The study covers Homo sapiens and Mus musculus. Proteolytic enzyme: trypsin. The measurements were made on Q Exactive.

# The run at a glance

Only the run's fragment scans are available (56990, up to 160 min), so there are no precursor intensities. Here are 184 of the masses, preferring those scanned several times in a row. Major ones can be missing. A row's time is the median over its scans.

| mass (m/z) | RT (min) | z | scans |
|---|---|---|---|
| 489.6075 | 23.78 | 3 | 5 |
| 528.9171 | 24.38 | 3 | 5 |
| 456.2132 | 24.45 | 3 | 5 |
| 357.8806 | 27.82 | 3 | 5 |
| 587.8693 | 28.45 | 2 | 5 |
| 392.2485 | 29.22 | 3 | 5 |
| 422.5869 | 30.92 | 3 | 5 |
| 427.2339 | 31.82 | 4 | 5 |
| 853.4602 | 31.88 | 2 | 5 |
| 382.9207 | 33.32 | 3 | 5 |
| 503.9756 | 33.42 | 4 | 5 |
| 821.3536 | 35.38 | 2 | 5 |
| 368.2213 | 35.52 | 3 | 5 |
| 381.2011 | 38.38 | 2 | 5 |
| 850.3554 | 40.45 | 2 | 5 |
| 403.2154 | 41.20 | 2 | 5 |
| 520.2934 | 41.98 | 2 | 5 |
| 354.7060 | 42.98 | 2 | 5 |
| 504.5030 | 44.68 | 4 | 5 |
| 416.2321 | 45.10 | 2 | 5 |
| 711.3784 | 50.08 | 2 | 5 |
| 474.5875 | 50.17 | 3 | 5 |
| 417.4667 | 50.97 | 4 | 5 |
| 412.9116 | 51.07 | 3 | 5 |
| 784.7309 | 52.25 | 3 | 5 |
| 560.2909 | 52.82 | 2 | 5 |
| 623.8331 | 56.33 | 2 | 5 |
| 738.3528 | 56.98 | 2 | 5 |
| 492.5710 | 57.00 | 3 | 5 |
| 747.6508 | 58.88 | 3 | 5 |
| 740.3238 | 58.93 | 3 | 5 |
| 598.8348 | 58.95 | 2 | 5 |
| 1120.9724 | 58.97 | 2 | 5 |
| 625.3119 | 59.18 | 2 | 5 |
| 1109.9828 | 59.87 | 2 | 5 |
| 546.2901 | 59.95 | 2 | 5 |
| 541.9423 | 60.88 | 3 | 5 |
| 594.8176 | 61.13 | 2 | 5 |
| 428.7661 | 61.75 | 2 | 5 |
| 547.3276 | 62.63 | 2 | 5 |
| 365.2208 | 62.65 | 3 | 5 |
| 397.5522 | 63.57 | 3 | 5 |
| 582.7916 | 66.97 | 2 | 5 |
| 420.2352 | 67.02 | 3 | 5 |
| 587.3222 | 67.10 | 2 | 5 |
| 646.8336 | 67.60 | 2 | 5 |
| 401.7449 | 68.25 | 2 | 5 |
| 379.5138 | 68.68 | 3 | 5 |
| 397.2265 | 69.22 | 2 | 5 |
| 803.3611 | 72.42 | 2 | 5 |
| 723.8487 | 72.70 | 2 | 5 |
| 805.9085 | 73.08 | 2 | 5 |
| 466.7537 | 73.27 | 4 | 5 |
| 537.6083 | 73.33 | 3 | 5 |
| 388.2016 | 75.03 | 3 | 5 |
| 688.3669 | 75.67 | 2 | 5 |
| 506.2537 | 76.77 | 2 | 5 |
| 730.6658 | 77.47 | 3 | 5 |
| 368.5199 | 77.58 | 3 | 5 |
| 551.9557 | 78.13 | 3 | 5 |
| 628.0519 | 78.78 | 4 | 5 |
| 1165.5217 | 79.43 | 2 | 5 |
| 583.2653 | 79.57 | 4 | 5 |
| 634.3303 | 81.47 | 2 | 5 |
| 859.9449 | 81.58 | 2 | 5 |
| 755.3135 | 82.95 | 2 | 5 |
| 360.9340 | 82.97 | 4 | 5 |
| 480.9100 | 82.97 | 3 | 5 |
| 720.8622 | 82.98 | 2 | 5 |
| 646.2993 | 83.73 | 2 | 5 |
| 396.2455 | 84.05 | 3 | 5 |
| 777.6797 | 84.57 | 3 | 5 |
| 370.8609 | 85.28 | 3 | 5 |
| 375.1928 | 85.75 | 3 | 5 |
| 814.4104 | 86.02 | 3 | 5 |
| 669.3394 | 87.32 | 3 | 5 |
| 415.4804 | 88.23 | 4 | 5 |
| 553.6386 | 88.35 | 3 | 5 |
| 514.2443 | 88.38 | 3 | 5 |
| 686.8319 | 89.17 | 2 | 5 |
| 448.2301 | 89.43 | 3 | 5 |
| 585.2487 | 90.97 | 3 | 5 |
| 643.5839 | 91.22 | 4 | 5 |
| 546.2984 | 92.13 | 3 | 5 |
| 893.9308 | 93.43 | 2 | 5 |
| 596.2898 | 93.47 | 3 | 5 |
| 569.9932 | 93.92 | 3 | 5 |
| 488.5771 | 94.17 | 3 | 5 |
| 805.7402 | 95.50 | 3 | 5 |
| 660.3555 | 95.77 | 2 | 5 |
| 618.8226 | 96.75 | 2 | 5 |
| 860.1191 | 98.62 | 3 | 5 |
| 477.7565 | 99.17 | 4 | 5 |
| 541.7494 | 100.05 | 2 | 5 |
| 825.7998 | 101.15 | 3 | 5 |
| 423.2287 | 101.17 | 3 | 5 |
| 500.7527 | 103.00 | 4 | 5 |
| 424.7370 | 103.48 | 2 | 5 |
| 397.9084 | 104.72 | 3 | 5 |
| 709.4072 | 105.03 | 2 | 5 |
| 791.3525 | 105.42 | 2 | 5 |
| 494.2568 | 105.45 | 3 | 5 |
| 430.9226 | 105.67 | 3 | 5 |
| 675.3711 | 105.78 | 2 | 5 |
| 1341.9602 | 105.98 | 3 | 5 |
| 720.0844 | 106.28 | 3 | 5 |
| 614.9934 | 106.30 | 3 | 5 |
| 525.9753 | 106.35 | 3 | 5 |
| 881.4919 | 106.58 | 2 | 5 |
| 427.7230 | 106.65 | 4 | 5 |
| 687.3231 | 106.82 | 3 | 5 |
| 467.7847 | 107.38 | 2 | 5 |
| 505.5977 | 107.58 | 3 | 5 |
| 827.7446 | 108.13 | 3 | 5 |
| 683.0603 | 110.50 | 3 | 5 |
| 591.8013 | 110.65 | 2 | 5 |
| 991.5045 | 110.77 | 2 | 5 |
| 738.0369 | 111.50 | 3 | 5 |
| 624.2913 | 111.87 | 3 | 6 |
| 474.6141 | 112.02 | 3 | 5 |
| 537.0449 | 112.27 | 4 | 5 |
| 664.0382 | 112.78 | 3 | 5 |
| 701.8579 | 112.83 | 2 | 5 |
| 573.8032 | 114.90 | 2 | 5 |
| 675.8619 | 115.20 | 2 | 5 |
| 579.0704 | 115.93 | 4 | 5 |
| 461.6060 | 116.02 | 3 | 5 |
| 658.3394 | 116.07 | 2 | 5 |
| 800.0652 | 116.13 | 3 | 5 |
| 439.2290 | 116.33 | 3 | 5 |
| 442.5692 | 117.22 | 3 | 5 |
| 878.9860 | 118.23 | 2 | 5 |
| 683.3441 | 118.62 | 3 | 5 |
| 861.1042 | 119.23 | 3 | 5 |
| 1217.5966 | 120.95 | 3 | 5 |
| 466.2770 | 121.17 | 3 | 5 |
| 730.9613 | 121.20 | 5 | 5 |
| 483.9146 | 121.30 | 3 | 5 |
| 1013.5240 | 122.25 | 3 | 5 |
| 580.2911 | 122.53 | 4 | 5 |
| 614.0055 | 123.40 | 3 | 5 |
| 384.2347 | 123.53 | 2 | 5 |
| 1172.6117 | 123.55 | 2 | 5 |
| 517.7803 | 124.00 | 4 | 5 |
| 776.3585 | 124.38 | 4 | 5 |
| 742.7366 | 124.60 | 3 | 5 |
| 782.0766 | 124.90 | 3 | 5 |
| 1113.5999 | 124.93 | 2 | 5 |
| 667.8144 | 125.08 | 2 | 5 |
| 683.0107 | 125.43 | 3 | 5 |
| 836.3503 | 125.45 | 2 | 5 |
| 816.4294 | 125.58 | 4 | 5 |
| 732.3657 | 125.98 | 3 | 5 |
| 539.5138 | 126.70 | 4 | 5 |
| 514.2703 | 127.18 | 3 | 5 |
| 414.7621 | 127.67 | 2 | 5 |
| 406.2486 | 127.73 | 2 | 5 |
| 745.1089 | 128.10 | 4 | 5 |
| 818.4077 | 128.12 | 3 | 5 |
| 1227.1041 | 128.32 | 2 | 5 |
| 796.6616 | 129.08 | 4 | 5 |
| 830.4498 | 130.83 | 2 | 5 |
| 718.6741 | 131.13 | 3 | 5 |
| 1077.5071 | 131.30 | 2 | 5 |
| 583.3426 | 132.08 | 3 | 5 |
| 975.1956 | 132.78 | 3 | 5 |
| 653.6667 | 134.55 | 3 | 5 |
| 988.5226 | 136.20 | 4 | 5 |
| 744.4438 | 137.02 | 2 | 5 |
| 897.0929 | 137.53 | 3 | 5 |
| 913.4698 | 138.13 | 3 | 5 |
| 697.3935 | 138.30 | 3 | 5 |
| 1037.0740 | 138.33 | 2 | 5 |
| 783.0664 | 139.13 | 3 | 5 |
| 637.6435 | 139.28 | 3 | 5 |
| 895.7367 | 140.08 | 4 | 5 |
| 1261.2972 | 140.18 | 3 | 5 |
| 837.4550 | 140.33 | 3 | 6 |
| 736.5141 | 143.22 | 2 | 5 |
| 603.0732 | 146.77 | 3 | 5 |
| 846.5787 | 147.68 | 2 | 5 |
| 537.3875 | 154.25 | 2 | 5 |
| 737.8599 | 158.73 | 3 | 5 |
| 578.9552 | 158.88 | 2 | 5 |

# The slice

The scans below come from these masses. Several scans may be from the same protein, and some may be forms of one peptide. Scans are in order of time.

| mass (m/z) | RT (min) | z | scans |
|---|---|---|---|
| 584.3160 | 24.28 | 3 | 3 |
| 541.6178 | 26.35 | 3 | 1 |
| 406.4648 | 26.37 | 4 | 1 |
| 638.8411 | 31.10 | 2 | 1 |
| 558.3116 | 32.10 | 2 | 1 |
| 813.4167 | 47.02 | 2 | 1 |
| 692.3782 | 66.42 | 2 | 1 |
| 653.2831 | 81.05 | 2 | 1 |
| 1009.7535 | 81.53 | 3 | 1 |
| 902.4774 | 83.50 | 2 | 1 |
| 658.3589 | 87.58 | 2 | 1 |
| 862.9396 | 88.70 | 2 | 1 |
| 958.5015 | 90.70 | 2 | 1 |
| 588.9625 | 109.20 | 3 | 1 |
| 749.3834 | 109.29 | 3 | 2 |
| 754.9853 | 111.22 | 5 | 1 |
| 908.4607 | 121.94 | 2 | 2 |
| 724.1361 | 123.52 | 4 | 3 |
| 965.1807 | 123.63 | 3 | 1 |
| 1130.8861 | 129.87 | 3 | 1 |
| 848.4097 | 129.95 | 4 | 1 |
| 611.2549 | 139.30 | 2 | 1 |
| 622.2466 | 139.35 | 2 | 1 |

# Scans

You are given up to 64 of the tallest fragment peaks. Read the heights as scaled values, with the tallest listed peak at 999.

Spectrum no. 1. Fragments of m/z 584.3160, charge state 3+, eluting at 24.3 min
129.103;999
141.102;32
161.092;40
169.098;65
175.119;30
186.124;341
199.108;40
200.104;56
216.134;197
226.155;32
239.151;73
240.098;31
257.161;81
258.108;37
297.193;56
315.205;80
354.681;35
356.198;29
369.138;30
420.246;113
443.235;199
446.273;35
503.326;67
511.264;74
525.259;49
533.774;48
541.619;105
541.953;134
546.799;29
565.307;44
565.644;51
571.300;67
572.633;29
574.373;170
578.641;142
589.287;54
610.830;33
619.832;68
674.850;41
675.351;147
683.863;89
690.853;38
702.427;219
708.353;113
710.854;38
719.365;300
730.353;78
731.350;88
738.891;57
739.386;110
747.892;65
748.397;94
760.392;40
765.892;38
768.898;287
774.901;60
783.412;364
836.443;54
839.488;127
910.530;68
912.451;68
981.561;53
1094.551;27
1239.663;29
Proposed sequence: GKAQQEQAAHQASLRK - near certain, 99%
From: Transforming acidic coiled-coil-containing protein 2 (TACC2, O95359)
Fragment annotation:
- y1-H2O, 129.103
- b2-NH3, 169.098
- b2, 186.124
- internal AQ, 200.104
- b3-H2O, 239.151
- internal QE-H2O, 240.098
- b3, 257.161
- internal QE, 258.108
- y7 2+, 420.246
- y4, 503.326
- b10 2+, 525.259
- y10-NH3 2+, 546.799
- y15 3+, 565.307
- y15 3+ M+1, 565.644
- y5, 574.373
- precursor-NH3 3+, 578.641
- b11 2+, 589.287
- y11-H2O 2+, 610.830
- y11 2+, 619.832
- y12-NH3 2+, 675.351
- y12 2+, 683.863
- y6, 702.427
- y13-H2O 2+, 738.891
- y13-NH3 2+, 739.386
- y13 2+, 747.892
- y13 2+ M+1, 748.397
- y14-NH3 2+, 774.901
- y14 2+, 783.412
- y7, 839.488
- y8, 910.530
- b9, 912.451
- y9, 981.561

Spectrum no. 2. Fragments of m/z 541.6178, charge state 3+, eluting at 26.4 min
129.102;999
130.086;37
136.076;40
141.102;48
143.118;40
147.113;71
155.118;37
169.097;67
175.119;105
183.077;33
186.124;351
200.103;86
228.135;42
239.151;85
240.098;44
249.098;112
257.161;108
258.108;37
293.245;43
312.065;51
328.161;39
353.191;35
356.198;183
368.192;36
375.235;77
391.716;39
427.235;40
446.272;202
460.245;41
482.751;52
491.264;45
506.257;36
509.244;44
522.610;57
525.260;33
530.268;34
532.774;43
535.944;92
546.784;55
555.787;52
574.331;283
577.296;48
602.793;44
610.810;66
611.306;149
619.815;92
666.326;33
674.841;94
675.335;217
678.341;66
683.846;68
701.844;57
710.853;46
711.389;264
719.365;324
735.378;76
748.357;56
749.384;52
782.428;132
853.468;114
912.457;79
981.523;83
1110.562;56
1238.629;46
Compared with scan 1, this peptide measures about 128.09 Da lighter. Shared peaks include scan 1's b2, b3, b9 and b10 2+. Moved by the same mass, divided by the ion's charge: that scan's y4 to 375.235 (y3 here), y5 to 446.272 (y4 here), y6 to 574.331 (y5 here), y7 to 711.389 (y6 here), y7 2+ to 356.198 (y6 2+ here).
Proposed sequence: GKAQQEQAAHQASLR - near certain, 99%
From: Transforming acidic coiled-coil-containing protein 2 (TACC2, O95359)
Fragment annotation:
- b2-NH3, 169.097
- y1, 175.119
- b2, 186.124
- internal AQ, 200.103
- b3-H2O, 239.151
- internal QE-H2O, 240.098
- b3, 257.161
- internal QE, 258.108
- internal AQQ, 328.161
- y6 2+, 356.198
- b4-NH3, 368.192
- y3, 375.235
- y7 2+, 391.716
- y8 2+, 427.235
- y4, 446.272
- y9-NH3 2+, 482.751
- y9 2+, 491.264
- y14 3+, 522.610
- b10 2+, 525.260
- precursor-NH3 3+, 535.944
- y10-H2O 2+, 546.784
- y10 2+, 555.787
- y5, 574.331
- y11-H2O 2+, 610.810
- y11-NH3 2+, 611.306
- y11 2+, 619.815
- y12-H2O 2+, 674.841
- y12-NH3 2+, 675.335
- y12 2+, 683.846
- y13-NH3 2+, 710.853
- y6, 711.389
- y13 2+, 719.365
- y7, 782.428
- y8, 853.468
- b9, 912.457
- y9, 981.523
- y10, 1110.562
- y11, 1238.629

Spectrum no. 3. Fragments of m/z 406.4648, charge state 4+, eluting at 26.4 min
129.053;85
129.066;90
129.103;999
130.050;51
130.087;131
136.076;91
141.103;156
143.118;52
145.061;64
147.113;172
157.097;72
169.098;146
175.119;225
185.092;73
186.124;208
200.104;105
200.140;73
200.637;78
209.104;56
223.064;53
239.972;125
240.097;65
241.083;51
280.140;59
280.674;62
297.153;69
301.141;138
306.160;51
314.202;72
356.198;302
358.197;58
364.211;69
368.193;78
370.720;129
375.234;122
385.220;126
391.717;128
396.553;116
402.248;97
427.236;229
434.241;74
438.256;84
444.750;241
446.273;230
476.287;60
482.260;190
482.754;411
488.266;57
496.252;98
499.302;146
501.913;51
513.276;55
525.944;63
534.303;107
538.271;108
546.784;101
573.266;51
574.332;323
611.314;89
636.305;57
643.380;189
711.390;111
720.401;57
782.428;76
Same neutral mass as scan 2, at another charge and at about the same time. Recurring here: scan 2's y3, y4, y5, y6, y6 2+, y7, y7 2+ and y8 2+.
Proposed sequence: GKAQQEQAAHQASLR - near certain, 99%
From: Transforming acidic coiled-coil-containing protein 2 (TACC2, O95359)
Fragment annotation:
- b2-NH3, 169.098
- y1, 175.119
- b2, 186.124
- internal AAH, 280.140
- y6 2+, 356.198
- b4-NH3, 368.193
- y3, 375.234
- b4, 385.220
- y7 2+, 391.717
- y8 2+, 427.236
- y4, 446.273
- y9-H2O 2+, 482.260
- y9-NH3 2+, 482.754
- b5-NH3, 496.252
- b5, 513.276
- y10-H2O 2+, 546.784
- y5, 574.332
- y6, 711.390
- y7, 782.428

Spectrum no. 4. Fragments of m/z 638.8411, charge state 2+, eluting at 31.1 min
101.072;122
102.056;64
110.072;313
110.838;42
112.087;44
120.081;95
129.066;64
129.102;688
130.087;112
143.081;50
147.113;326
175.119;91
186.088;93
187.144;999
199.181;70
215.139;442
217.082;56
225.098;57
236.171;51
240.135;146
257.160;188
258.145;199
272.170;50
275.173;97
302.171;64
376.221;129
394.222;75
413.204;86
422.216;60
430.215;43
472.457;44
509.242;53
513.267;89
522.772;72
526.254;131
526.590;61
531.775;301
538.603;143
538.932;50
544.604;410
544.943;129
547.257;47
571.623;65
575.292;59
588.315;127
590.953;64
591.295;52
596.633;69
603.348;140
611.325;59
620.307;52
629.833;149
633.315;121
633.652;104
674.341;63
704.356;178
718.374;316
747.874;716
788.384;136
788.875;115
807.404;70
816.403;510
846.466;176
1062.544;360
Proposed sequence: TLSEKN[Deamidated]NITQK - near certain, 98%
From: DNA-dependent protein kinase catalytic subunit (PRKDC, P78527)
Fragment annotation:
- Imm-Q, 101.072
- Imm-E, 102.056
- y1-H2O, 129.102
- y1-NH3, 130.087
- y1, 147.113
- a2, 187.144
- b2, 215.139
- internal SE, 217.082
- y2-H2O, 257.160
- y2-NH3, 258.145
- y2, 275.173
- b3, 302.171
- y3, 376.221
- b4-H2O, 413.204
- y9-H2O 2+, 522.772
- y9 2+, 531.775
- y10 2+, 588.315
- y5, 603.348
- precursor-H2O 2+, 629.833
- b6, 674.341
- y6, 718.374
- b7, 788.384
- y7, 846.466
- y9, 1062.544

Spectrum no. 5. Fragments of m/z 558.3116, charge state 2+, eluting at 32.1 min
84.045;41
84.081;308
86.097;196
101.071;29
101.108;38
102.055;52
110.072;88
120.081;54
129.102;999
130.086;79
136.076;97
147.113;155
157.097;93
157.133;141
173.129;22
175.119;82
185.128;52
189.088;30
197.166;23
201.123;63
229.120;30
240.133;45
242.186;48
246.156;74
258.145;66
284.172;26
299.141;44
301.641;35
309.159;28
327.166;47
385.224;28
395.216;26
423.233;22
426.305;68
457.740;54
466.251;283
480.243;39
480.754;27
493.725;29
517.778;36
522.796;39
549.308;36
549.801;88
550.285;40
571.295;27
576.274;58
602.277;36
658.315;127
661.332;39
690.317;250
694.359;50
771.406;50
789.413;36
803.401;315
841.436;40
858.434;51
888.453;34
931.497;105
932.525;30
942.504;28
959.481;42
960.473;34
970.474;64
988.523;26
Proposed sequence: ALKLNSNEAR - near certain, 99%
From: DNA-dependent protein kinase catalytic subunit (PRKDC, P78527)
Fragment annotation:
- Imm-E-H2O, 84.045
- Imm-K-NH3, 84.081
- Imm-L/I, 86.097
- Imm-K, 101.108
- Imm-E, 102.055
- a2, 157.133
- y1, 175.119
- b2, 185.128
- y2, 246.156
- b4, 426.305
- y8-NH3 2+, 457.740
- y8 2+, 466.251
- y9 2+, 522.796
- precursor-H2O 2+, 549.308
- precursor-NH3 2+, 549.801
- y5, 576.274
- y6, 690.317
- y7, 803.401
- y8, 931.497

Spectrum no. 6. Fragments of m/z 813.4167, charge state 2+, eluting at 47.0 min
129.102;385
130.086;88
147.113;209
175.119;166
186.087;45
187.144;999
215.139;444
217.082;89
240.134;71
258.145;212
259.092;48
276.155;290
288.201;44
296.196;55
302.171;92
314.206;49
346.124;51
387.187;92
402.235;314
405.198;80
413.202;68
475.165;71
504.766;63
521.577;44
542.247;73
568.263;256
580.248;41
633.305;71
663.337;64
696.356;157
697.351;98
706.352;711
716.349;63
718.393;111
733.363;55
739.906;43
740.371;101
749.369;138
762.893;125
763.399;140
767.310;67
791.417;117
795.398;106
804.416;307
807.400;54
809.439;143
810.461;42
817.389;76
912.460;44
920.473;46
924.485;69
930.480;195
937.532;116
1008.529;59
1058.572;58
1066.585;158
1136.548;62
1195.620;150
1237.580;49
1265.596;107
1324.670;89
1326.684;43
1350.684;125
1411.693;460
Proposed sequence: TLSEEEKLKYEEK - near certain, 99%
From: PMS1 protein homolog 1 (PMS1, P54277)
Fragment annotation:
- y1-H2O, 129.102
- y1-NH3, 130.086
- y1, 147.113
- a2, 187.144
- b2, 215.139
- internal SE, 217.082
- y2-H2O, 258.145
- internal EE, 259.092
- y2, 276.155
- b3, 302.171
- internal SEE, 346.124
- y3-H2O, 387.187
- y3, 405.198
- b4-H2O, 413.202
- internal SEEE, 475.165
- b5-H2O, 542.247
- y4, 568.263
- y5, 696.356
- y11-H2O 2+, 697.351
- y11 2+, 706.352
- b12 2+, 740.371
- y12 2+, 762.893
- y12 2+ M+1, 763.399
- precursor-H2O 2+, 804.416
- y6, 809.439
- b7, 817.389
- b8-H2O, 912.460
- b8, 930.480
- y7, 937.532
- b9, 1058.572
- y8, 1066.585
- y9, 1195.620
- y10, 1324.670
- b11, 1350.684
- y11, 1411.693

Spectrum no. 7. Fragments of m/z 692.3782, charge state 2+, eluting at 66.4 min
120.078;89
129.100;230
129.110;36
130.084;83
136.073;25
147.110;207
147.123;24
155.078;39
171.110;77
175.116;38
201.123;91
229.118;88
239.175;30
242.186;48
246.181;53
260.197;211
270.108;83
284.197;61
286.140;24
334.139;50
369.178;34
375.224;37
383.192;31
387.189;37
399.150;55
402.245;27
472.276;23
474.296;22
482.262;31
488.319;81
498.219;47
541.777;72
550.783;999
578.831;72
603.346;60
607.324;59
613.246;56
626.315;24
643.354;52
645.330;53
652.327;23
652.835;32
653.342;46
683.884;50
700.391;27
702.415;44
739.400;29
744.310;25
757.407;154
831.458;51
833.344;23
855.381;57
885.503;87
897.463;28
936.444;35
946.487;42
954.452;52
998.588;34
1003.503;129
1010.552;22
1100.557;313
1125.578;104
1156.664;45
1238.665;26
Proposed sequence: LGLPGDEVDNKVK - near certain, 99%
From: DNA-dependent protein kinase catalytic subunit (PRKDC, P78527)
Fragment annotation:
- y2, 246.181
- internal PGD, 270.108
- b3, 284.197
- internal LPGD, 383.192
- internal PGDE, 399.150
- y4, 488.319
- internal PGDEV, 498.219
- y10-H2O 2+, 541.777
- y10 2+, 550.783
- y5, 603.346
- y11 2+, 607.324
- internal PGDEVD, 613.246
- y6, 702.415
- y7, 831.458
- y8, 946.487
- y9, 1003.503
- y10, 1100.557
Looks chimeric with: VEGTLKGPEVDLK, 2+, precursor 692.89. Ions: b2 229.118, y2 260.197, b3 286.140, y3 375.224, b4 387.189, y6 700.391, y7 757.407, y8 885.503, y9 998.588, b10 1010.552, b11 1125.578, y11 1156.664, b12 1238.665

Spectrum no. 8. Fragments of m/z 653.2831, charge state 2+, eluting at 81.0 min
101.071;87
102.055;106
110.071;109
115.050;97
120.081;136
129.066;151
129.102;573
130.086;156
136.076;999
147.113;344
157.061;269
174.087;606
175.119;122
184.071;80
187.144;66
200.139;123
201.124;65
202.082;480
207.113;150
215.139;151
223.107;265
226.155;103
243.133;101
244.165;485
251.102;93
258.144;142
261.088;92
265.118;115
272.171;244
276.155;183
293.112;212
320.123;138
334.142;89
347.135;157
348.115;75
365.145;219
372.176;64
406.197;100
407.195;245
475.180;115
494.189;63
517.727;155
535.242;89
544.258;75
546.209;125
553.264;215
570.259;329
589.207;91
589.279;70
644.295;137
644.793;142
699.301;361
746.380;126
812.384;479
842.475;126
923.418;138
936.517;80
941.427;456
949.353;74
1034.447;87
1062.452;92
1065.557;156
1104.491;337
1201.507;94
Proposed sequence: NSYEIEYMEK - very likely, 90%
From: Transforming acidic coiled-coil-containing protein 2 (TACC2, O95359)
Fragment annotation:
- Imm-E, 102.055
- y1-H2O, 129.102
- y1-NH3, 130.086
- Imm-Y, 136.076
- y1, 147.113
- a2, 174.087
- b2-H2O, 184.071
- b2, 202.082
- internal EI-CO, 215.139
- internal SY-CO, 223.107
- internal EI, 243.133
- internal SY, 251.102
- y2-H2O, 258.144
- internal ME, 261.088
- internal YE-CO, 265.118
- y2, 276.155
- internal YE, 293.112
- b3-H2O, 347.135
- b3-NH3, 348.115
- b3, 365.145
- internal EIE, 372.176
- internal YEI, 406.197
- y3, 407.195
- b4, 494.189
- internal YEIE, 535.242
- y4, 570.259
- y5, 699.301
- y6, 812.384
- y7-H2O, 923.418
- y7, 941.427
- y8, 1104.491

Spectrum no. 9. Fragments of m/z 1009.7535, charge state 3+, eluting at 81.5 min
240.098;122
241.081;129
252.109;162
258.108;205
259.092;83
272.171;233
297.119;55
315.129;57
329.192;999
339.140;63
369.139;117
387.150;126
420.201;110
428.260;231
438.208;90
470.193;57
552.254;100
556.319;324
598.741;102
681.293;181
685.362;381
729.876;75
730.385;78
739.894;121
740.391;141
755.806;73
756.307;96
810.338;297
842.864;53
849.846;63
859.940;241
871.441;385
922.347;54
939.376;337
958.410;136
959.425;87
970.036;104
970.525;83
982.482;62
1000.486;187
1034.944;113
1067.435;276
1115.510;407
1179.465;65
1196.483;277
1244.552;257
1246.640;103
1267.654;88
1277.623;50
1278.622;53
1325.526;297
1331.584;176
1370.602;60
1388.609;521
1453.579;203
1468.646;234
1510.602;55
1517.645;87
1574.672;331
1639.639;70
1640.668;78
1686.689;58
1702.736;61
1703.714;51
Proposed sequence: NHSVNEEEQEEQGEGSEDEWEQVGPR - near certain, 99%
From: Ubiquitin carboxyl-terminal hydrolase 10 (USP10, Q14694)
Fragment annotation:
- internal EQ-H2O, 240.098
- internal EE-H2O, 241.081
- b2, 252.109
- internal EQ, 258.108
- internal EE, 259.092
- y2, 272.171
- internal EQG-H2O, 297.119
- internal EQG, 315.129
- y3, 329.192
- b3, 339.140
- internal EEQ-H2O, 369.139
- internal EEQ, 387.150
- b4-H2O, 420.201
- y4, 428.260
- b4, 438.208
- b8 2+, 470.193
- b5, 552.254
- y5, 556.319
- b10 2+, 598.741
- b6, 681.293
- y6, 685.362
- b13 2+, 755.806
- b13 2+ M+1, 756.307
- b7, 810.338
- y15-H2O 2+, 842.864
- y7, 871.441
- b8-NH3, 922.347
- b8, 939.376
- y8-H2O, 982.482
- y8, 1000.486
- b9, 1067.435
- y9, 1115.510
- b10-NH3, 1179.465
- b10, 1196.483
- y10, 1244.552
- b11, 1325.526
- y11, 1331.584
- y12-H2O, 1370.602
- y12, 1388.609
- b12, 1453.579
- b13, 1510.602
- y13, 1517.645
- y14, 1574.672
- b14, 1639.639
- y15, 1702.736

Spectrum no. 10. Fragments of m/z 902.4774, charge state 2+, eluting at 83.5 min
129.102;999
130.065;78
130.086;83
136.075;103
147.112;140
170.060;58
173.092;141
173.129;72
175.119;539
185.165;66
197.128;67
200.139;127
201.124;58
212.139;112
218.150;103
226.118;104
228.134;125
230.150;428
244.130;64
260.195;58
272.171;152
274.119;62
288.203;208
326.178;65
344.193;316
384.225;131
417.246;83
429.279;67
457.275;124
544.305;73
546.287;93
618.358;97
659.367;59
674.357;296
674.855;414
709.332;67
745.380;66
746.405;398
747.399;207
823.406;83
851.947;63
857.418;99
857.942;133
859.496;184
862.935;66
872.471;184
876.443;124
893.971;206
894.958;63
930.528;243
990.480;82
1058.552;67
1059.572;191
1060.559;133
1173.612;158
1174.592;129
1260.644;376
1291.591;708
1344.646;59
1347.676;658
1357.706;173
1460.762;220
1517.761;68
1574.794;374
Proposed sequence: TKNLSSNEAISLEEIR - near certain, 99%
From: DNA-dependent protein kinase catalytic subunit (PRKDC, P78527)
Fragment annotation:
- internal LS-CO, 173.129
- y1, 175.119
- internal NL-CO, 200.139
- internal LS, 201.124
- b2-H2O, 212.139
- internal NL, 228.134
- b2, 230.150
- y2, 288.203
- b3-H2O, 326.178
- b3, 344.193
- y3, 417.246
- a4, 429.279
- b4, 457.275
- b5, 544.305
- y4, 546.287
- y5, 659.367
- b7, 745.380
- y6, 746.405
- y15 2+, 851.947
- y7, 859.496
- precursor-NH3 2+, 893.971
- y8, 930.528
- b10, 1058.552
- y9, 1059.572
- y10, 1173.612
- y11, 1260.644
- y12, 1347.676
- y13, 1460.762
- y14, 1574.794

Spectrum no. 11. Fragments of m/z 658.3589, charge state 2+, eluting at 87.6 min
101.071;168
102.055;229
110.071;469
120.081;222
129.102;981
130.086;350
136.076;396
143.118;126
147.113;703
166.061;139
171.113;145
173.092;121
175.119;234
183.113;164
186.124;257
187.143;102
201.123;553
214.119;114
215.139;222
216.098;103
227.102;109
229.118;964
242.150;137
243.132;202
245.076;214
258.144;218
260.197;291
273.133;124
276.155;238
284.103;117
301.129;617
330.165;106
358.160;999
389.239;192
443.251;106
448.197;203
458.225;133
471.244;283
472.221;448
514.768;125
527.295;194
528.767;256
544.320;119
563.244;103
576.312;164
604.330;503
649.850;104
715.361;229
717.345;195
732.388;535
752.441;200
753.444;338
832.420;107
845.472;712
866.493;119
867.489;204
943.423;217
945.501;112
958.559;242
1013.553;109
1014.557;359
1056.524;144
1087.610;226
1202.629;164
Proposed sequence: LDELLQSQIEK - near certain, 99%
From: PMS1 protein homolog 1 (PMS1, P54277)
Fragment annotation:
- Imm-Q, 101.071
- Imm-E, 102.055
- y1-H2O, 129.102
- y1-NH3, 130.086
- y1, 147.113
- a2, 201.123
- internal EL-CO, 215.139
- internal QS, 216.098
- b2, 229.118
- internal LQ, 242.150
- internal EL, 243.132
- internal DE, 245.076
- y2-H2O, 258.144
- y2, 276.155
- a3, 330.165
- b3, 358.160
- y3, 389.239
- a4, 443.251
- internal SQIE, 458.225
- b4, 471.244
- y5, 604.330
- precursor-NH3 2+, 649.850
- y6-NH3, 715.361
- y6, 732.388
- y7, 845.472
- y8, 958.559
- y10, 1202.629

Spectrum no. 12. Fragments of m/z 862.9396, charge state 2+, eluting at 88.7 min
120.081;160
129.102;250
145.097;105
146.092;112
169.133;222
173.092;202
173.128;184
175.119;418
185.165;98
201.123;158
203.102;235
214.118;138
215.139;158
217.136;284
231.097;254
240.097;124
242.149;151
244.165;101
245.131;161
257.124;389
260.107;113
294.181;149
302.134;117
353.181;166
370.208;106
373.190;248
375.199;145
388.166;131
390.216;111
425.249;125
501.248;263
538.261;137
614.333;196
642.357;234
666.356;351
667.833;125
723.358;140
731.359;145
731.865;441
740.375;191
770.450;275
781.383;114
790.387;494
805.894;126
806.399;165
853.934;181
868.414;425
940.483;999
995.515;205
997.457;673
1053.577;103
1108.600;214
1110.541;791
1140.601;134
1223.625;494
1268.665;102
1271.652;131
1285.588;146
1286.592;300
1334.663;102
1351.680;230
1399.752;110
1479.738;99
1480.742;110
Proposed sequence: LMQQLLESDKYAER isolated at M+1 - very likely, 90%
Fragment annotation:
- y1, 175.119
- a2, 217.136
- internal QL, 242.149
- b2, 245.131
- internal QQ, 257.124
- internal MQ, 260.107
- internal QQL, 370.208
- b3, 373.190
- y3, 375.199
- internal MQQ, 388.166
- b4, 501.248
- y4, 538.261
- b5, 614.333
- y5, 666.356
- y11-NH3 2+, 667.833
- y12-NH3 2+, 731.865
- y12 2+, 740.375
- y6, 781.383
- y13 2+, 805.894
- y13 2+ M+1, 806.399
- y7, 868.414
- y8, 997.457
- y9, 1110.541
- y10, 1223.625
- y11-NH3, 1334.663
- y11, 1351.680
- y12, 1479.738
- y12 M+1, 1480.742

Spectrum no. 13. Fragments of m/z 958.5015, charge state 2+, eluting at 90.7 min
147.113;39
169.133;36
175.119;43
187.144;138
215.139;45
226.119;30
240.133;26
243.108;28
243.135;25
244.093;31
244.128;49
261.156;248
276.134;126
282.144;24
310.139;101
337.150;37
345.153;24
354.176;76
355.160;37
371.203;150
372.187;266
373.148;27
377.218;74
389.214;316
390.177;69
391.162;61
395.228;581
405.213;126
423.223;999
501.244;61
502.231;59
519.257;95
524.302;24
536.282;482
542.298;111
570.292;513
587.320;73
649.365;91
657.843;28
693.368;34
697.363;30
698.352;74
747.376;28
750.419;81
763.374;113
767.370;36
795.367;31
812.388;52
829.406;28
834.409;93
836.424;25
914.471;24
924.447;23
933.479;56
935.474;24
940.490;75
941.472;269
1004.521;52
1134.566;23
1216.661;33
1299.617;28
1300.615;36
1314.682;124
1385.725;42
Proposed sequence: LEEAEKEAELHLTYLK - very likely, 90%
From: RING finger protein 214 (RNF214, Q8ND24)
Fragment annotation:
- y1, 147.113
- a2, 215.139
- b2, 243.135
- y4, 524.302
- b13 2+, 747.376
- b7, 829.406
- y10, 1216.661

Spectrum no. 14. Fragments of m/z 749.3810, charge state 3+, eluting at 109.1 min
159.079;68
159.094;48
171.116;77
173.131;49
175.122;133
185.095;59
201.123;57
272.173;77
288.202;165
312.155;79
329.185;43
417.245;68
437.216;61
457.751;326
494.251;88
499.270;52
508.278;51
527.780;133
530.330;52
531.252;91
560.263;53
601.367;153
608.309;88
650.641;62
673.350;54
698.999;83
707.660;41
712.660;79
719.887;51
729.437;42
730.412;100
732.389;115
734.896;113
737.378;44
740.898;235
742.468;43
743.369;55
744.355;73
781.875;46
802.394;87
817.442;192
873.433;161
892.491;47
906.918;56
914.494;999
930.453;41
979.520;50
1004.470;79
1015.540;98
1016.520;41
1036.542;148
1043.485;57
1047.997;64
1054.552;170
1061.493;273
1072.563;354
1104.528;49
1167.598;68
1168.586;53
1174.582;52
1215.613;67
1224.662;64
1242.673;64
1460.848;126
Proposed sequence: SSQKELEAMGLGTPSEAIEIR - near certain, 99%
From: a variant or close relative of Transforming acidic coiled-coil-containing protein 2 (TACC2, O95359)
Fragment annotation:
- y1, 175.122
- y2, 288.202
- y3, 417.245
- b8 2+, 437.216
- y8 2+, 457.751
- y9-H2O 2+, 499.270
- y9 2+, 508.278
- y10-H2O 2+, 527.780
- y4, 530.330
- b10 2+, 531.252
- b5, 560.263
- y5, 601.367
- b6, 673.350
- y6, 730.412
- b7, 802.394
- y7, 817.442
- b8, 873.433
- y8, 914.494
- b9, 1004.470
- y9, 1015.540
- y19 2+, 1036.542
- b10-H2O, 1043.485
- y10-H2O, 1054.552
- b10, 1061.493
- y10, 1072.563
- b11, 1174.582
- y12-H2O, 1224.662
- y12, 1242.673

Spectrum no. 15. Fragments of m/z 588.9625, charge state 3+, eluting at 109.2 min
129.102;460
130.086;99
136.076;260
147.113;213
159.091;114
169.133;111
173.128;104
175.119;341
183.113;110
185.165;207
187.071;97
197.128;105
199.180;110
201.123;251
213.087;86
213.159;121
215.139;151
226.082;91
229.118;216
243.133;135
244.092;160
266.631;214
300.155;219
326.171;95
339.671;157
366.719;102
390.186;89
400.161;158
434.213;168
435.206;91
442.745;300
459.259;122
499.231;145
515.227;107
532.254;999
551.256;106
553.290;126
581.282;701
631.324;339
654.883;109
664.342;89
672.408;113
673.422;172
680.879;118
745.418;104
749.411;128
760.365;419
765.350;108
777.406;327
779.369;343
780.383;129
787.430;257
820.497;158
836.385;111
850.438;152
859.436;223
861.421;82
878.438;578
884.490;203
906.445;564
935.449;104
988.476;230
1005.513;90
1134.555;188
Proposed sequence: RYNFPVEVEVPMER - near certain, 99%
From: DNA-dependent protein kinase catalytic subunit (PRKDC, P78527)
Fragment annotation:
- Imm-Y, 136.076
- internal PV-CO, 169.133
- y1, 175.119
- internal PV, 197.128
- internal VE-CO, 201.123
- internal VE, 229.118
- y4 2+, 266.631
- internal PVE, 326.171
- b5 2+, 339.671
- b3, 434.213
- y3, 435.206
- y4-NH3, 515.227
- y4, 532.254
- a4, 553.290
- b4, 581.282
- y5, 631.324
- a6, 749.411
- y6, 760.365
- b6, 777.406
- y7, 859.436
- b7, 906.445
- y8, 988.476
- b8, 1005.513
- b9, 1134.555

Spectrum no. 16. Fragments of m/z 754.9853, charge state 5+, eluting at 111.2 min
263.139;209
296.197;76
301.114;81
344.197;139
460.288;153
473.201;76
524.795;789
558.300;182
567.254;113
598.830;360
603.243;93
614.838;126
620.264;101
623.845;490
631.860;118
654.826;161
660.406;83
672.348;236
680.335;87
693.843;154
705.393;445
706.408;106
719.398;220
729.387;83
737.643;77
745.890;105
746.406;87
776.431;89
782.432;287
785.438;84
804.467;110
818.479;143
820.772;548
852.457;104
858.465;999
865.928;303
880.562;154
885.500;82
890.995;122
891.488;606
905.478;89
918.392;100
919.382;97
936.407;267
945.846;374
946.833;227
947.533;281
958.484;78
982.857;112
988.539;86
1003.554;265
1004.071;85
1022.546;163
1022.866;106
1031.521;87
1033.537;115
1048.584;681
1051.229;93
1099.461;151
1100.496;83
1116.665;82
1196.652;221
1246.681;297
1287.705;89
Proposed sequence: TAADNFSTQYVLDGSGHILSQKPSHLGQGTTVTALR - very likely, 90%
From: PMS1 protein homolog 1 (PMS1, P54277)
Fragment annotation:
- internal YV, 263.139
- internal ADN, 301.114
- y4, 460.288
- b5, 473.201
- b6-NH3, 603.243
- b6, 620.264
- y6, 660.406
- y14 2+, 719.398
- y23 3+, 782.432
- y8, 818.479
- y24 3+, 820.772
- y25 3+, 858.465
- y17 2+, 890.995
- y26 3+, 891.488
- b9-H2O, 918.392
- b9-NH3, 919.382
- b9, 936.407
- y27 3+, 945.846
- y18 2+, 947.533
- y28 3+, 988.539
- y10, 1003.554
- y19 2+, 1004.071
- y30 3+, 1051.229
- b10, 1099.461

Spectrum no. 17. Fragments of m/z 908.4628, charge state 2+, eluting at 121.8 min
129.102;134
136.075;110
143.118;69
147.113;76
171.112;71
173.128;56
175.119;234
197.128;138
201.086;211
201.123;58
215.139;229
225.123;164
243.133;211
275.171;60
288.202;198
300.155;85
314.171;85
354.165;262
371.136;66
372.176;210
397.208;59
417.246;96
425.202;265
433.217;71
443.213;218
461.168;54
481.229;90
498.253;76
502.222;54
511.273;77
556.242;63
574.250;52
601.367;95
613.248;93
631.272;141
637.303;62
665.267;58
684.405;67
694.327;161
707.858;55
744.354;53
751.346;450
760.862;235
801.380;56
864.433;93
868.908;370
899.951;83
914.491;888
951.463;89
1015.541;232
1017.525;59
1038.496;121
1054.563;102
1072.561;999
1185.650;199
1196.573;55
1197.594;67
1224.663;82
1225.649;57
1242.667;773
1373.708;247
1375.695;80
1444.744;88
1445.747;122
Against scan 14, this peptide measures about 430.21 Da lighter. The peaks in common include that scan's y1, y2, y3, y5, y8, y9, y10 and y12. Shifted by that mass: scan 14's b6 to 243.133 (b2 here), b7 to 372.176 (b3 here), b8 to 443.213 (b4 here), b9 to 574.250 (b5 here), b10 to 631.272 (b6 here).
Proposed sequence: ELEAMGLGTPSEAIEIR - near certain, 99%
From: a variant or close relative of Transforming acidic coiled-coil-containing protein 2 (TACC2, O95359)
Fragment annotation:
- internal GL-CO, 143.118
- internal GL, 171.112
- y1, 175.119
- internal EA, 201.086
- a2, 215.139
- b2-H2O, 225.123
- b2, 243.133
- y2, 288.202
- internal LEA, 314.171
- b3-H2O, 354.165
- b3, 372.176
- y3, 417.246
- b4-H2O, 425.202
- b4, 443.213
- internal PSEAI, 498.253
- b5-H2O, 556.242
- b5, 574.250
- y5, 601.367
- b6, 631.272
- b7, 744.354
- b8, 801.380
- precursor-NH3 2+, 899.951
- y8, 914.491
- y9, 1015.541
- y10, 1072.561
- y11, 1185.650
- y12-H2O, 1224.663
- y12-NH3, 1225.649
- y12, 1242.667
- y13, 1373.708
- y14, 1444.744
- y14 M+1, 1445.747

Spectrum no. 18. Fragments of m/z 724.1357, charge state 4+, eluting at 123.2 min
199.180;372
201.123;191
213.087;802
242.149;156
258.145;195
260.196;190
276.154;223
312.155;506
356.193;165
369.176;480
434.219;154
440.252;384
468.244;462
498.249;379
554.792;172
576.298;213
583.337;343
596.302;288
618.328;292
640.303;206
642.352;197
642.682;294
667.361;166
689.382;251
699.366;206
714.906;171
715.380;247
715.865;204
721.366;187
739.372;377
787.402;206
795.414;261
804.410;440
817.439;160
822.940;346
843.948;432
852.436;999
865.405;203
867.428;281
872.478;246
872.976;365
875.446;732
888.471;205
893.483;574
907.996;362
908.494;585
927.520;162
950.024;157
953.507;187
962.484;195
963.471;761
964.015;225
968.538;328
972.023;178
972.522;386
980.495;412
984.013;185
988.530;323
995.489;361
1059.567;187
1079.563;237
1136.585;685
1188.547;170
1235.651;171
Proposed sequence: SVSHQTVQQLVLEKEQALADLNSVEK - near certain, 99%
From: Transforming acidic coiled-coil-containing protein 2 (TACC2, O95359)
Fragment annotation:
- y2-H2O, 258.145
- y2, 276.154
- internal VQQ, 356.193
- b8 2+, 434.219
- b9 2+, 498.249
- b10 2+, 554.792
- y5, 576.298
- b6, 640.303
- y6, 689.382
- b7-H2O, 721.366
- b7, 739.372
- y14 2+, 787.402
- y7, 804.410
- y15 2+, 843.948
- b8, 867.428
- y8, 875.446
- y16 2+, 893.483
- y17 2+, 950.024
- b17 2+, 953.507
- y9, 988.530
- b9, 995.489
- y10, 1059.567

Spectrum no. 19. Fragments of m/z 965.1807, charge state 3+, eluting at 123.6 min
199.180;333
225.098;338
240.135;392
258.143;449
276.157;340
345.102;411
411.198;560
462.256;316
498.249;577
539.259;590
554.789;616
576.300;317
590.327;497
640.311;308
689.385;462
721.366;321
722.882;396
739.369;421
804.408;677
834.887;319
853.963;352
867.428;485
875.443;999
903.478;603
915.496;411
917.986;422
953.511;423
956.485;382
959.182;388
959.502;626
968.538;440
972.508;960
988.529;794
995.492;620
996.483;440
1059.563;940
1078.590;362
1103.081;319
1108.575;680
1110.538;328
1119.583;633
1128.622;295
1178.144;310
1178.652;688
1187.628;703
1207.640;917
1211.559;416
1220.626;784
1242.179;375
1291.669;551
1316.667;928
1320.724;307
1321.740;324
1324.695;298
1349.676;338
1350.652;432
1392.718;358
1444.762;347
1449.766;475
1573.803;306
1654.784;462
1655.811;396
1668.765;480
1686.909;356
The same neutral mass as scan 18, in a different charge state and at about the same time. Recurring here: that scan's b17 2+, y2, y5, y6, y7, y8, y9 and y10.
Proposed sequence: SVSHQTVQQLVLEKEQALADLNSVEK - near certain, 99%
From: Transforming acidic coiled-coil-containing protein 2 (TACC2, O95359)
Fragment annotation:
- internal SH, 225.098
- y2-H2O, 258.143
- y2, 276.157
- b4, 411.198
- y4, 462.256
- b9 2+, 498.249
- b5, 539.259
- b10 2+, 554.789
- y5, 576.300
- b6, 640.311
- y6, 689.385
- b7-H2O, 721.366
- y13 2+, 722.882
- b7, 739.369
- y7, 804.408
- b15 2+, 853.963
- b8, 867.428
- y8, 875.443
- b16 2+, 917.986
- b17 2+, 953.511
- precursor-H2O 3+, 959.182
- precursor-NH3 3+, 959.502
- y9, 988.529
- b9, 995.492
- y10, 1059.563
- b20 2+, 1103.081
- b10, 1108.575
- y21 2+, 1178.144
- y21 2+ M+1, 1178.652
- y11, 1187.628
- b11, 1207.640
- y22 2+, 1242.179
- y12, 1316.667
- b12, 1320.724
- y13, 1444.762
- b13, 1449.766
- y14, 1573.803
- y15, 1686.909

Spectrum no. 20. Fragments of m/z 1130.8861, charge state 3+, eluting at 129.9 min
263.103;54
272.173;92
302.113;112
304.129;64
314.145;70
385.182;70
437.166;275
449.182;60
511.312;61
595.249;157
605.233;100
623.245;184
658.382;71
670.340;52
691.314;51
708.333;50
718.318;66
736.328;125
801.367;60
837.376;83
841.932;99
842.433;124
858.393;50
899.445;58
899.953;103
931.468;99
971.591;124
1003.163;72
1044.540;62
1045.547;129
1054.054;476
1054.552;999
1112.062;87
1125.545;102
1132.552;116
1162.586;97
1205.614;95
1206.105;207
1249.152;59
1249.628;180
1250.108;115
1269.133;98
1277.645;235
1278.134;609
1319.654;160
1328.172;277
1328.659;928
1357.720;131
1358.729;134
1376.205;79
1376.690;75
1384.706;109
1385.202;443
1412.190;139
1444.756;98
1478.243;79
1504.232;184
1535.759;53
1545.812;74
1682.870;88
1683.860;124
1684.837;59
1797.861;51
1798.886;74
Proposed sequence: SSFDWLTGSSTDPLVDHTSPSSDSLLFAHKR - very likely, 90%
From: DNA-dependent protein kinase catalytic subunit (PRKDC, P78527)
Fragment annotation:
- b3-H2O, 304.129
- b4, 437.166
- internal FDW, 449.182
- y4, 511.312
- a5, 595.249
- b5-H2O, 605.233
- b5, 623.245
- y5, 658.382
- a6, 708.333
- b6-H2O, 718.318
- b6, 736.328
- b7, 837.376
- y15 2+, 841.932
- y15 2+ M+1, 842.433
- y16 2+, 899.445
- y16 2+ M+1, 899.953
- y8, 971.591
- y19-NH3 2+, 1045.547
- y19 2+, 1054.054
- y19 2+ M+1, 1054.552
- y22 2+, 1205.614
- y22 2+ M+1, 1206.105
- y24-NH3 2+, 1269.133
- y24 2+, 1277.645
- y25-NH3 2+, 1319.654
- y25 2+, 1328.172
- y12, 1357.720
- y12 M+1, 1358.729
- y26-NH3 2+, 1376.205
- y26 2+, 1384.706
- y13, 1444.756
- y14, 1545.812
- y15, 1682.870
- y15 M+1, 1683.860
- y16, 1797.861

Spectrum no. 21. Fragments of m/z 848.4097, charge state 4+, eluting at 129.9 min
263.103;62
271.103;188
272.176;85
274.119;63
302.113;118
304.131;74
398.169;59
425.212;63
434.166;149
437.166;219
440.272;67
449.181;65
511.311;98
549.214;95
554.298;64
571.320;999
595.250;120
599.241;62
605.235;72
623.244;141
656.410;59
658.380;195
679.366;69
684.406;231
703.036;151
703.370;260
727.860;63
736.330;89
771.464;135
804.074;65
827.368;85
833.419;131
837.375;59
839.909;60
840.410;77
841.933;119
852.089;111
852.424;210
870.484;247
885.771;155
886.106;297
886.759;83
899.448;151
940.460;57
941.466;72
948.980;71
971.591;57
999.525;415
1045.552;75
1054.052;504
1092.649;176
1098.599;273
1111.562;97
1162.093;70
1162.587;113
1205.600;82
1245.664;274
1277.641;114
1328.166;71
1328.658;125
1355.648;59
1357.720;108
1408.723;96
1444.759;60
Same neutral mass as scan 20, in a different charge state and at about the same time. The peaks in common include that scan's y12, y13, y15 2+, y16 2+, y19 2+, y22 2+, y24 2+ and y25 2+.
Proposed sequence: SSFDWLTGSSTDPLVDHTSPSSDSLLFAHKR - near certain, 99%
From: DNA-dependent protein kinase catalytic subunit (PRKDC, P78527)
Fragment annotation:
- b3-H2O, 304.131
- b4, 437.166
- y3, 440.272
- internal FDW, 449.181
- y4, 511.311
- a5, 595.250
- b5-H2O, 605.235
- b5, 623.244
- y5, 658.380
- y12 2+, 679.366
- y19 3+, 703.036
- y19 3+ M+1, 703.370
- b6, 736.330
- y6, 771.464
- y22 3+, 804.074
- y15-NH3 2+, 833.419
- b7, 837.375
- y15 2+, 841.933
- y24 3+, 852.089
- y24 3+ M+1, 852.424
- y25 3+, 885.771
- y25 3+ M+1, 886.106
- y16 2+, 899.448
- y17-NH3 2+, 940.460
- y17 2+, 948.980
- y8, 971.591
- y19-NH3 2+, 1045.552
- y19 2+, 1054.052
- y20 2+, 1111.562
- y21 2+, 1162.093
- y21 2+ M+1, 1162.587
- y22 2+, 1205.600
- y24 2+, 1277.641
- y25 2+, 1328.166
- y25 2+ M+1, 1328.658
- y12, 1357.720
- y13, 1444.759
Looks chimeric with: NSSYFVEWIPNNVK, 2+, precursor 848.92. Ions: y5 571.320, y6 684.406, y7 870.484, y8 999.525, y9 1098.599, y10 1245.664, y11 1408.723

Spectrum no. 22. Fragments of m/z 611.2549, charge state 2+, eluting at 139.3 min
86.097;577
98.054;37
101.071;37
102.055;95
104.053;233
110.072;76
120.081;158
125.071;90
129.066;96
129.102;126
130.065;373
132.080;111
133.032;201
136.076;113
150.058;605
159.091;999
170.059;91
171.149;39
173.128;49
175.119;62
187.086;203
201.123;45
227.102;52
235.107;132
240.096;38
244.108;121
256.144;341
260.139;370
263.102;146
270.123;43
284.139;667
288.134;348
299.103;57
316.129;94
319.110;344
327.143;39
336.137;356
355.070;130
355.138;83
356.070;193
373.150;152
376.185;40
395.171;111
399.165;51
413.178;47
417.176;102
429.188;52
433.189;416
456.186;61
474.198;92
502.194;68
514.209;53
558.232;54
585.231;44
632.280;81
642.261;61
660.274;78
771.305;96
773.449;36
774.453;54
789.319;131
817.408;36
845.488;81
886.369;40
Proposed sequence: TWEGWEPWM - near certain, 99%
From: DNA-dependent protein kinase catalytic subunit (PRKDC, P78527)
Fragment annotation:
- Imm-E, 102.055
- Imm-M, 104.053
- y1, 150.058
- Imm-W, 159.091
- internal EP, 227.102
- internal GW, 244.108
- internal PW-CO, 256.144
- a2, 260.139
- b2-H2O, 270.123
- internal PW, 284.139
- b2, 288.134
- internal WE, 316.129
- y2, 336.137
- internal WEG-H2O, 355.138
- internal WEG, 373.150
- internal WEP-H2O, 395.171
- b3-H2O, 399.165
- internal WEP, 413.178
- b3, 417.176
- y3, 433.189
- b4-H2O, 456.186
- b4, 474.198
- internal EGWE, 502.194
- a5, 632.280
- b5-H2O, 642.261
- b5, 660.274
- b6-H2O, 771.305
- b6, 789.319
- b7, 886.369

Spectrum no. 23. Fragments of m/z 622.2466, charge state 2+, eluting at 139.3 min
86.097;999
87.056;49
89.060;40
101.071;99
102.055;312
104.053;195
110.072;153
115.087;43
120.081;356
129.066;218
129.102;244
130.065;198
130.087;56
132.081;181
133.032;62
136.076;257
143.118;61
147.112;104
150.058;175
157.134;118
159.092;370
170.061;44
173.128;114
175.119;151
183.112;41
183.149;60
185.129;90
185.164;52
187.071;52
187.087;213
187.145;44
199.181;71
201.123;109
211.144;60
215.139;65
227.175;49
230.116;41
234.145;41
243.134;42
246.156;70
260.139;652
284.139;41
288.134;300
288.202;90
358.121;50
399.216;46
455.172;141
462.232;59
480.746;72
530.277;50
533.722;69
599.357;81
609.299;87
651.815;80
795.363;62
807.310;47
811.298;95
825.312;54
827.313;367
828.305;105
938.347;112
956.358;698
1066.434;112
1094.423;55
Against scan 22, the neutral mass is about 21.98 Da heavier. Recurring here: scan 22's b2 and y1. Shifted by that mass: scan 22's b6 to 811.298.
Proposed sequence: TWEGWEPWM with a sodium ion in place of a proton (+21.982 Da); the site is not settled - very likely, 90%
From: DNA-dependent protein kinase catalytic subunit (PRKDC, P78527)
Fragment annotation:
- Imm-E, 102.055
- Imm-M, 104.053
- y1, 150.058
- Imm-W, 159.092
- a2, 260.139
- b2, 288.134
- b6, 811.298
- y6, 827.313
- y7-H2O, 938.347
- y7, 956.358
- a8, 1066.434
- b8, 1094.423

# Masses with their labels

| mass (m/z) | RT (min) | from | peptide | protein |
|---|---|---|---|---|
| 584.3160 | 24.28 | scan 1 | GKAQQEQAAHQASLRK | TACC2 |
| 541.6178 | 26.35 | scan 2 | GKAQQEQAAHQASLR | TACC2 |
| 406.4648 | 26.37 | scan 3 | GKAQQEQAAHQASLR | TACC2 |
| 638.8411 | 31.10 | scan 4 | TLSEKN[Deamidated]NITQK | PRKDC |
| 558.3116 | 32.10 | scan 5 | ALKLNSNEAR | PRKDC |
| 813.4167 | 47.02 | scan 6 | TLSEEEKLKYEEK | PMS1 |
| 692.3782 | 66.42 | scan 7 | LGLPGDEVDNKVK | PRKDC |
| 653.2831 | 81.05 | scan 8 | NSYEIEYMEK | TACC2 |
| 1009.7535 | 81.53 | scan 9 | NHSVNEEEQEEQGEGSEDEWEQVGPR | USP10 |
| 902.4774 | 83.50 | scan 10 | TKNLSSNEAISLEEIR | PRKDC |
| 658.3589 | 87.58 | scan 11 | LDELLQSQIEK | PMS1 |
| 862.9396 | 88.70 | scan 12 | LMQQLLESDKYAER isolated at M+1 | - |
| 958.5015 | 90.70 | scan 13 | LEEAEKEAELHLTYLK | RNF214 |
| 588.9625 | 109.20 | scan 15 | RYNFPVEVEVPMER | PRKDC |
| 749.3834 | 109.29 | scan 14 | SSQKELEAMGLGTPSEAIEIR | a variant or close relative of TACC2 |
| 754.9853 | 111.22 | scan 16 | TAADNFSTQYVLDGSGHILSQKPSHLGQGTTVTALR | PMS1 |
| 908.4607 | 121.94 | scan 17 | ELEAMGLGTPSEAIEIR | a variant or close relative of TACC2 |
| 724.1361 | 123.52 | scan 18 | SVSHQTVQQLVLEKEQALADLNSVEK | TACC2 |
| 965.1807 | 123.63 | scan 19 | SVSHQTVQQLVLEKEQALADLNSVEK | TACC2 |
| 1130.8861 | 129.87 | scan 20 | SSFDWLTGSSTDPLVDHTSPSSDSLLFAHKR | PRKDC |
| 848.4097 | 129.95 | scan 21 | SSFDWLTGSSTDPLVDHTSPSSDSLLFAHKR | PRKDC |
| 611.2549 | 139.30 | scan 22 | TWEGWEPWM | PRKDC |
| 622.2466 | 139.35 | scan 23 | TWEGWEPWM, carrying a sodium ion in place of a proton (+21.982 Da) at an undetermined site | PRKDC |

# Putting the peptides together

- Scans 1, 2, 3, 8, 14, 17, 18 and 19: 6 peptides of Transforming acidic coiled-coil-containing protein 2 (TACC2, O95359) or of its close relatives.
- Scans 4, 5, 7, 10, 15, 20, 21, 22 and 23: 7 peptides of DNA-dependent protein kinase catalytic subunit (PRKDC, P78527). These scans cover residues 837-852, 1987-2000, 2654-2684, 2705-2717, 2825-2835, 3453-3462 and 4120-4128 of its 4128 residues.
- Scans 6, 11 and 16: 3 peptides of PMS1 protein homolog 1 (PMS1, P54277). These scans cover residues 112-147, 611-623 and 678-688 of its 932 residues.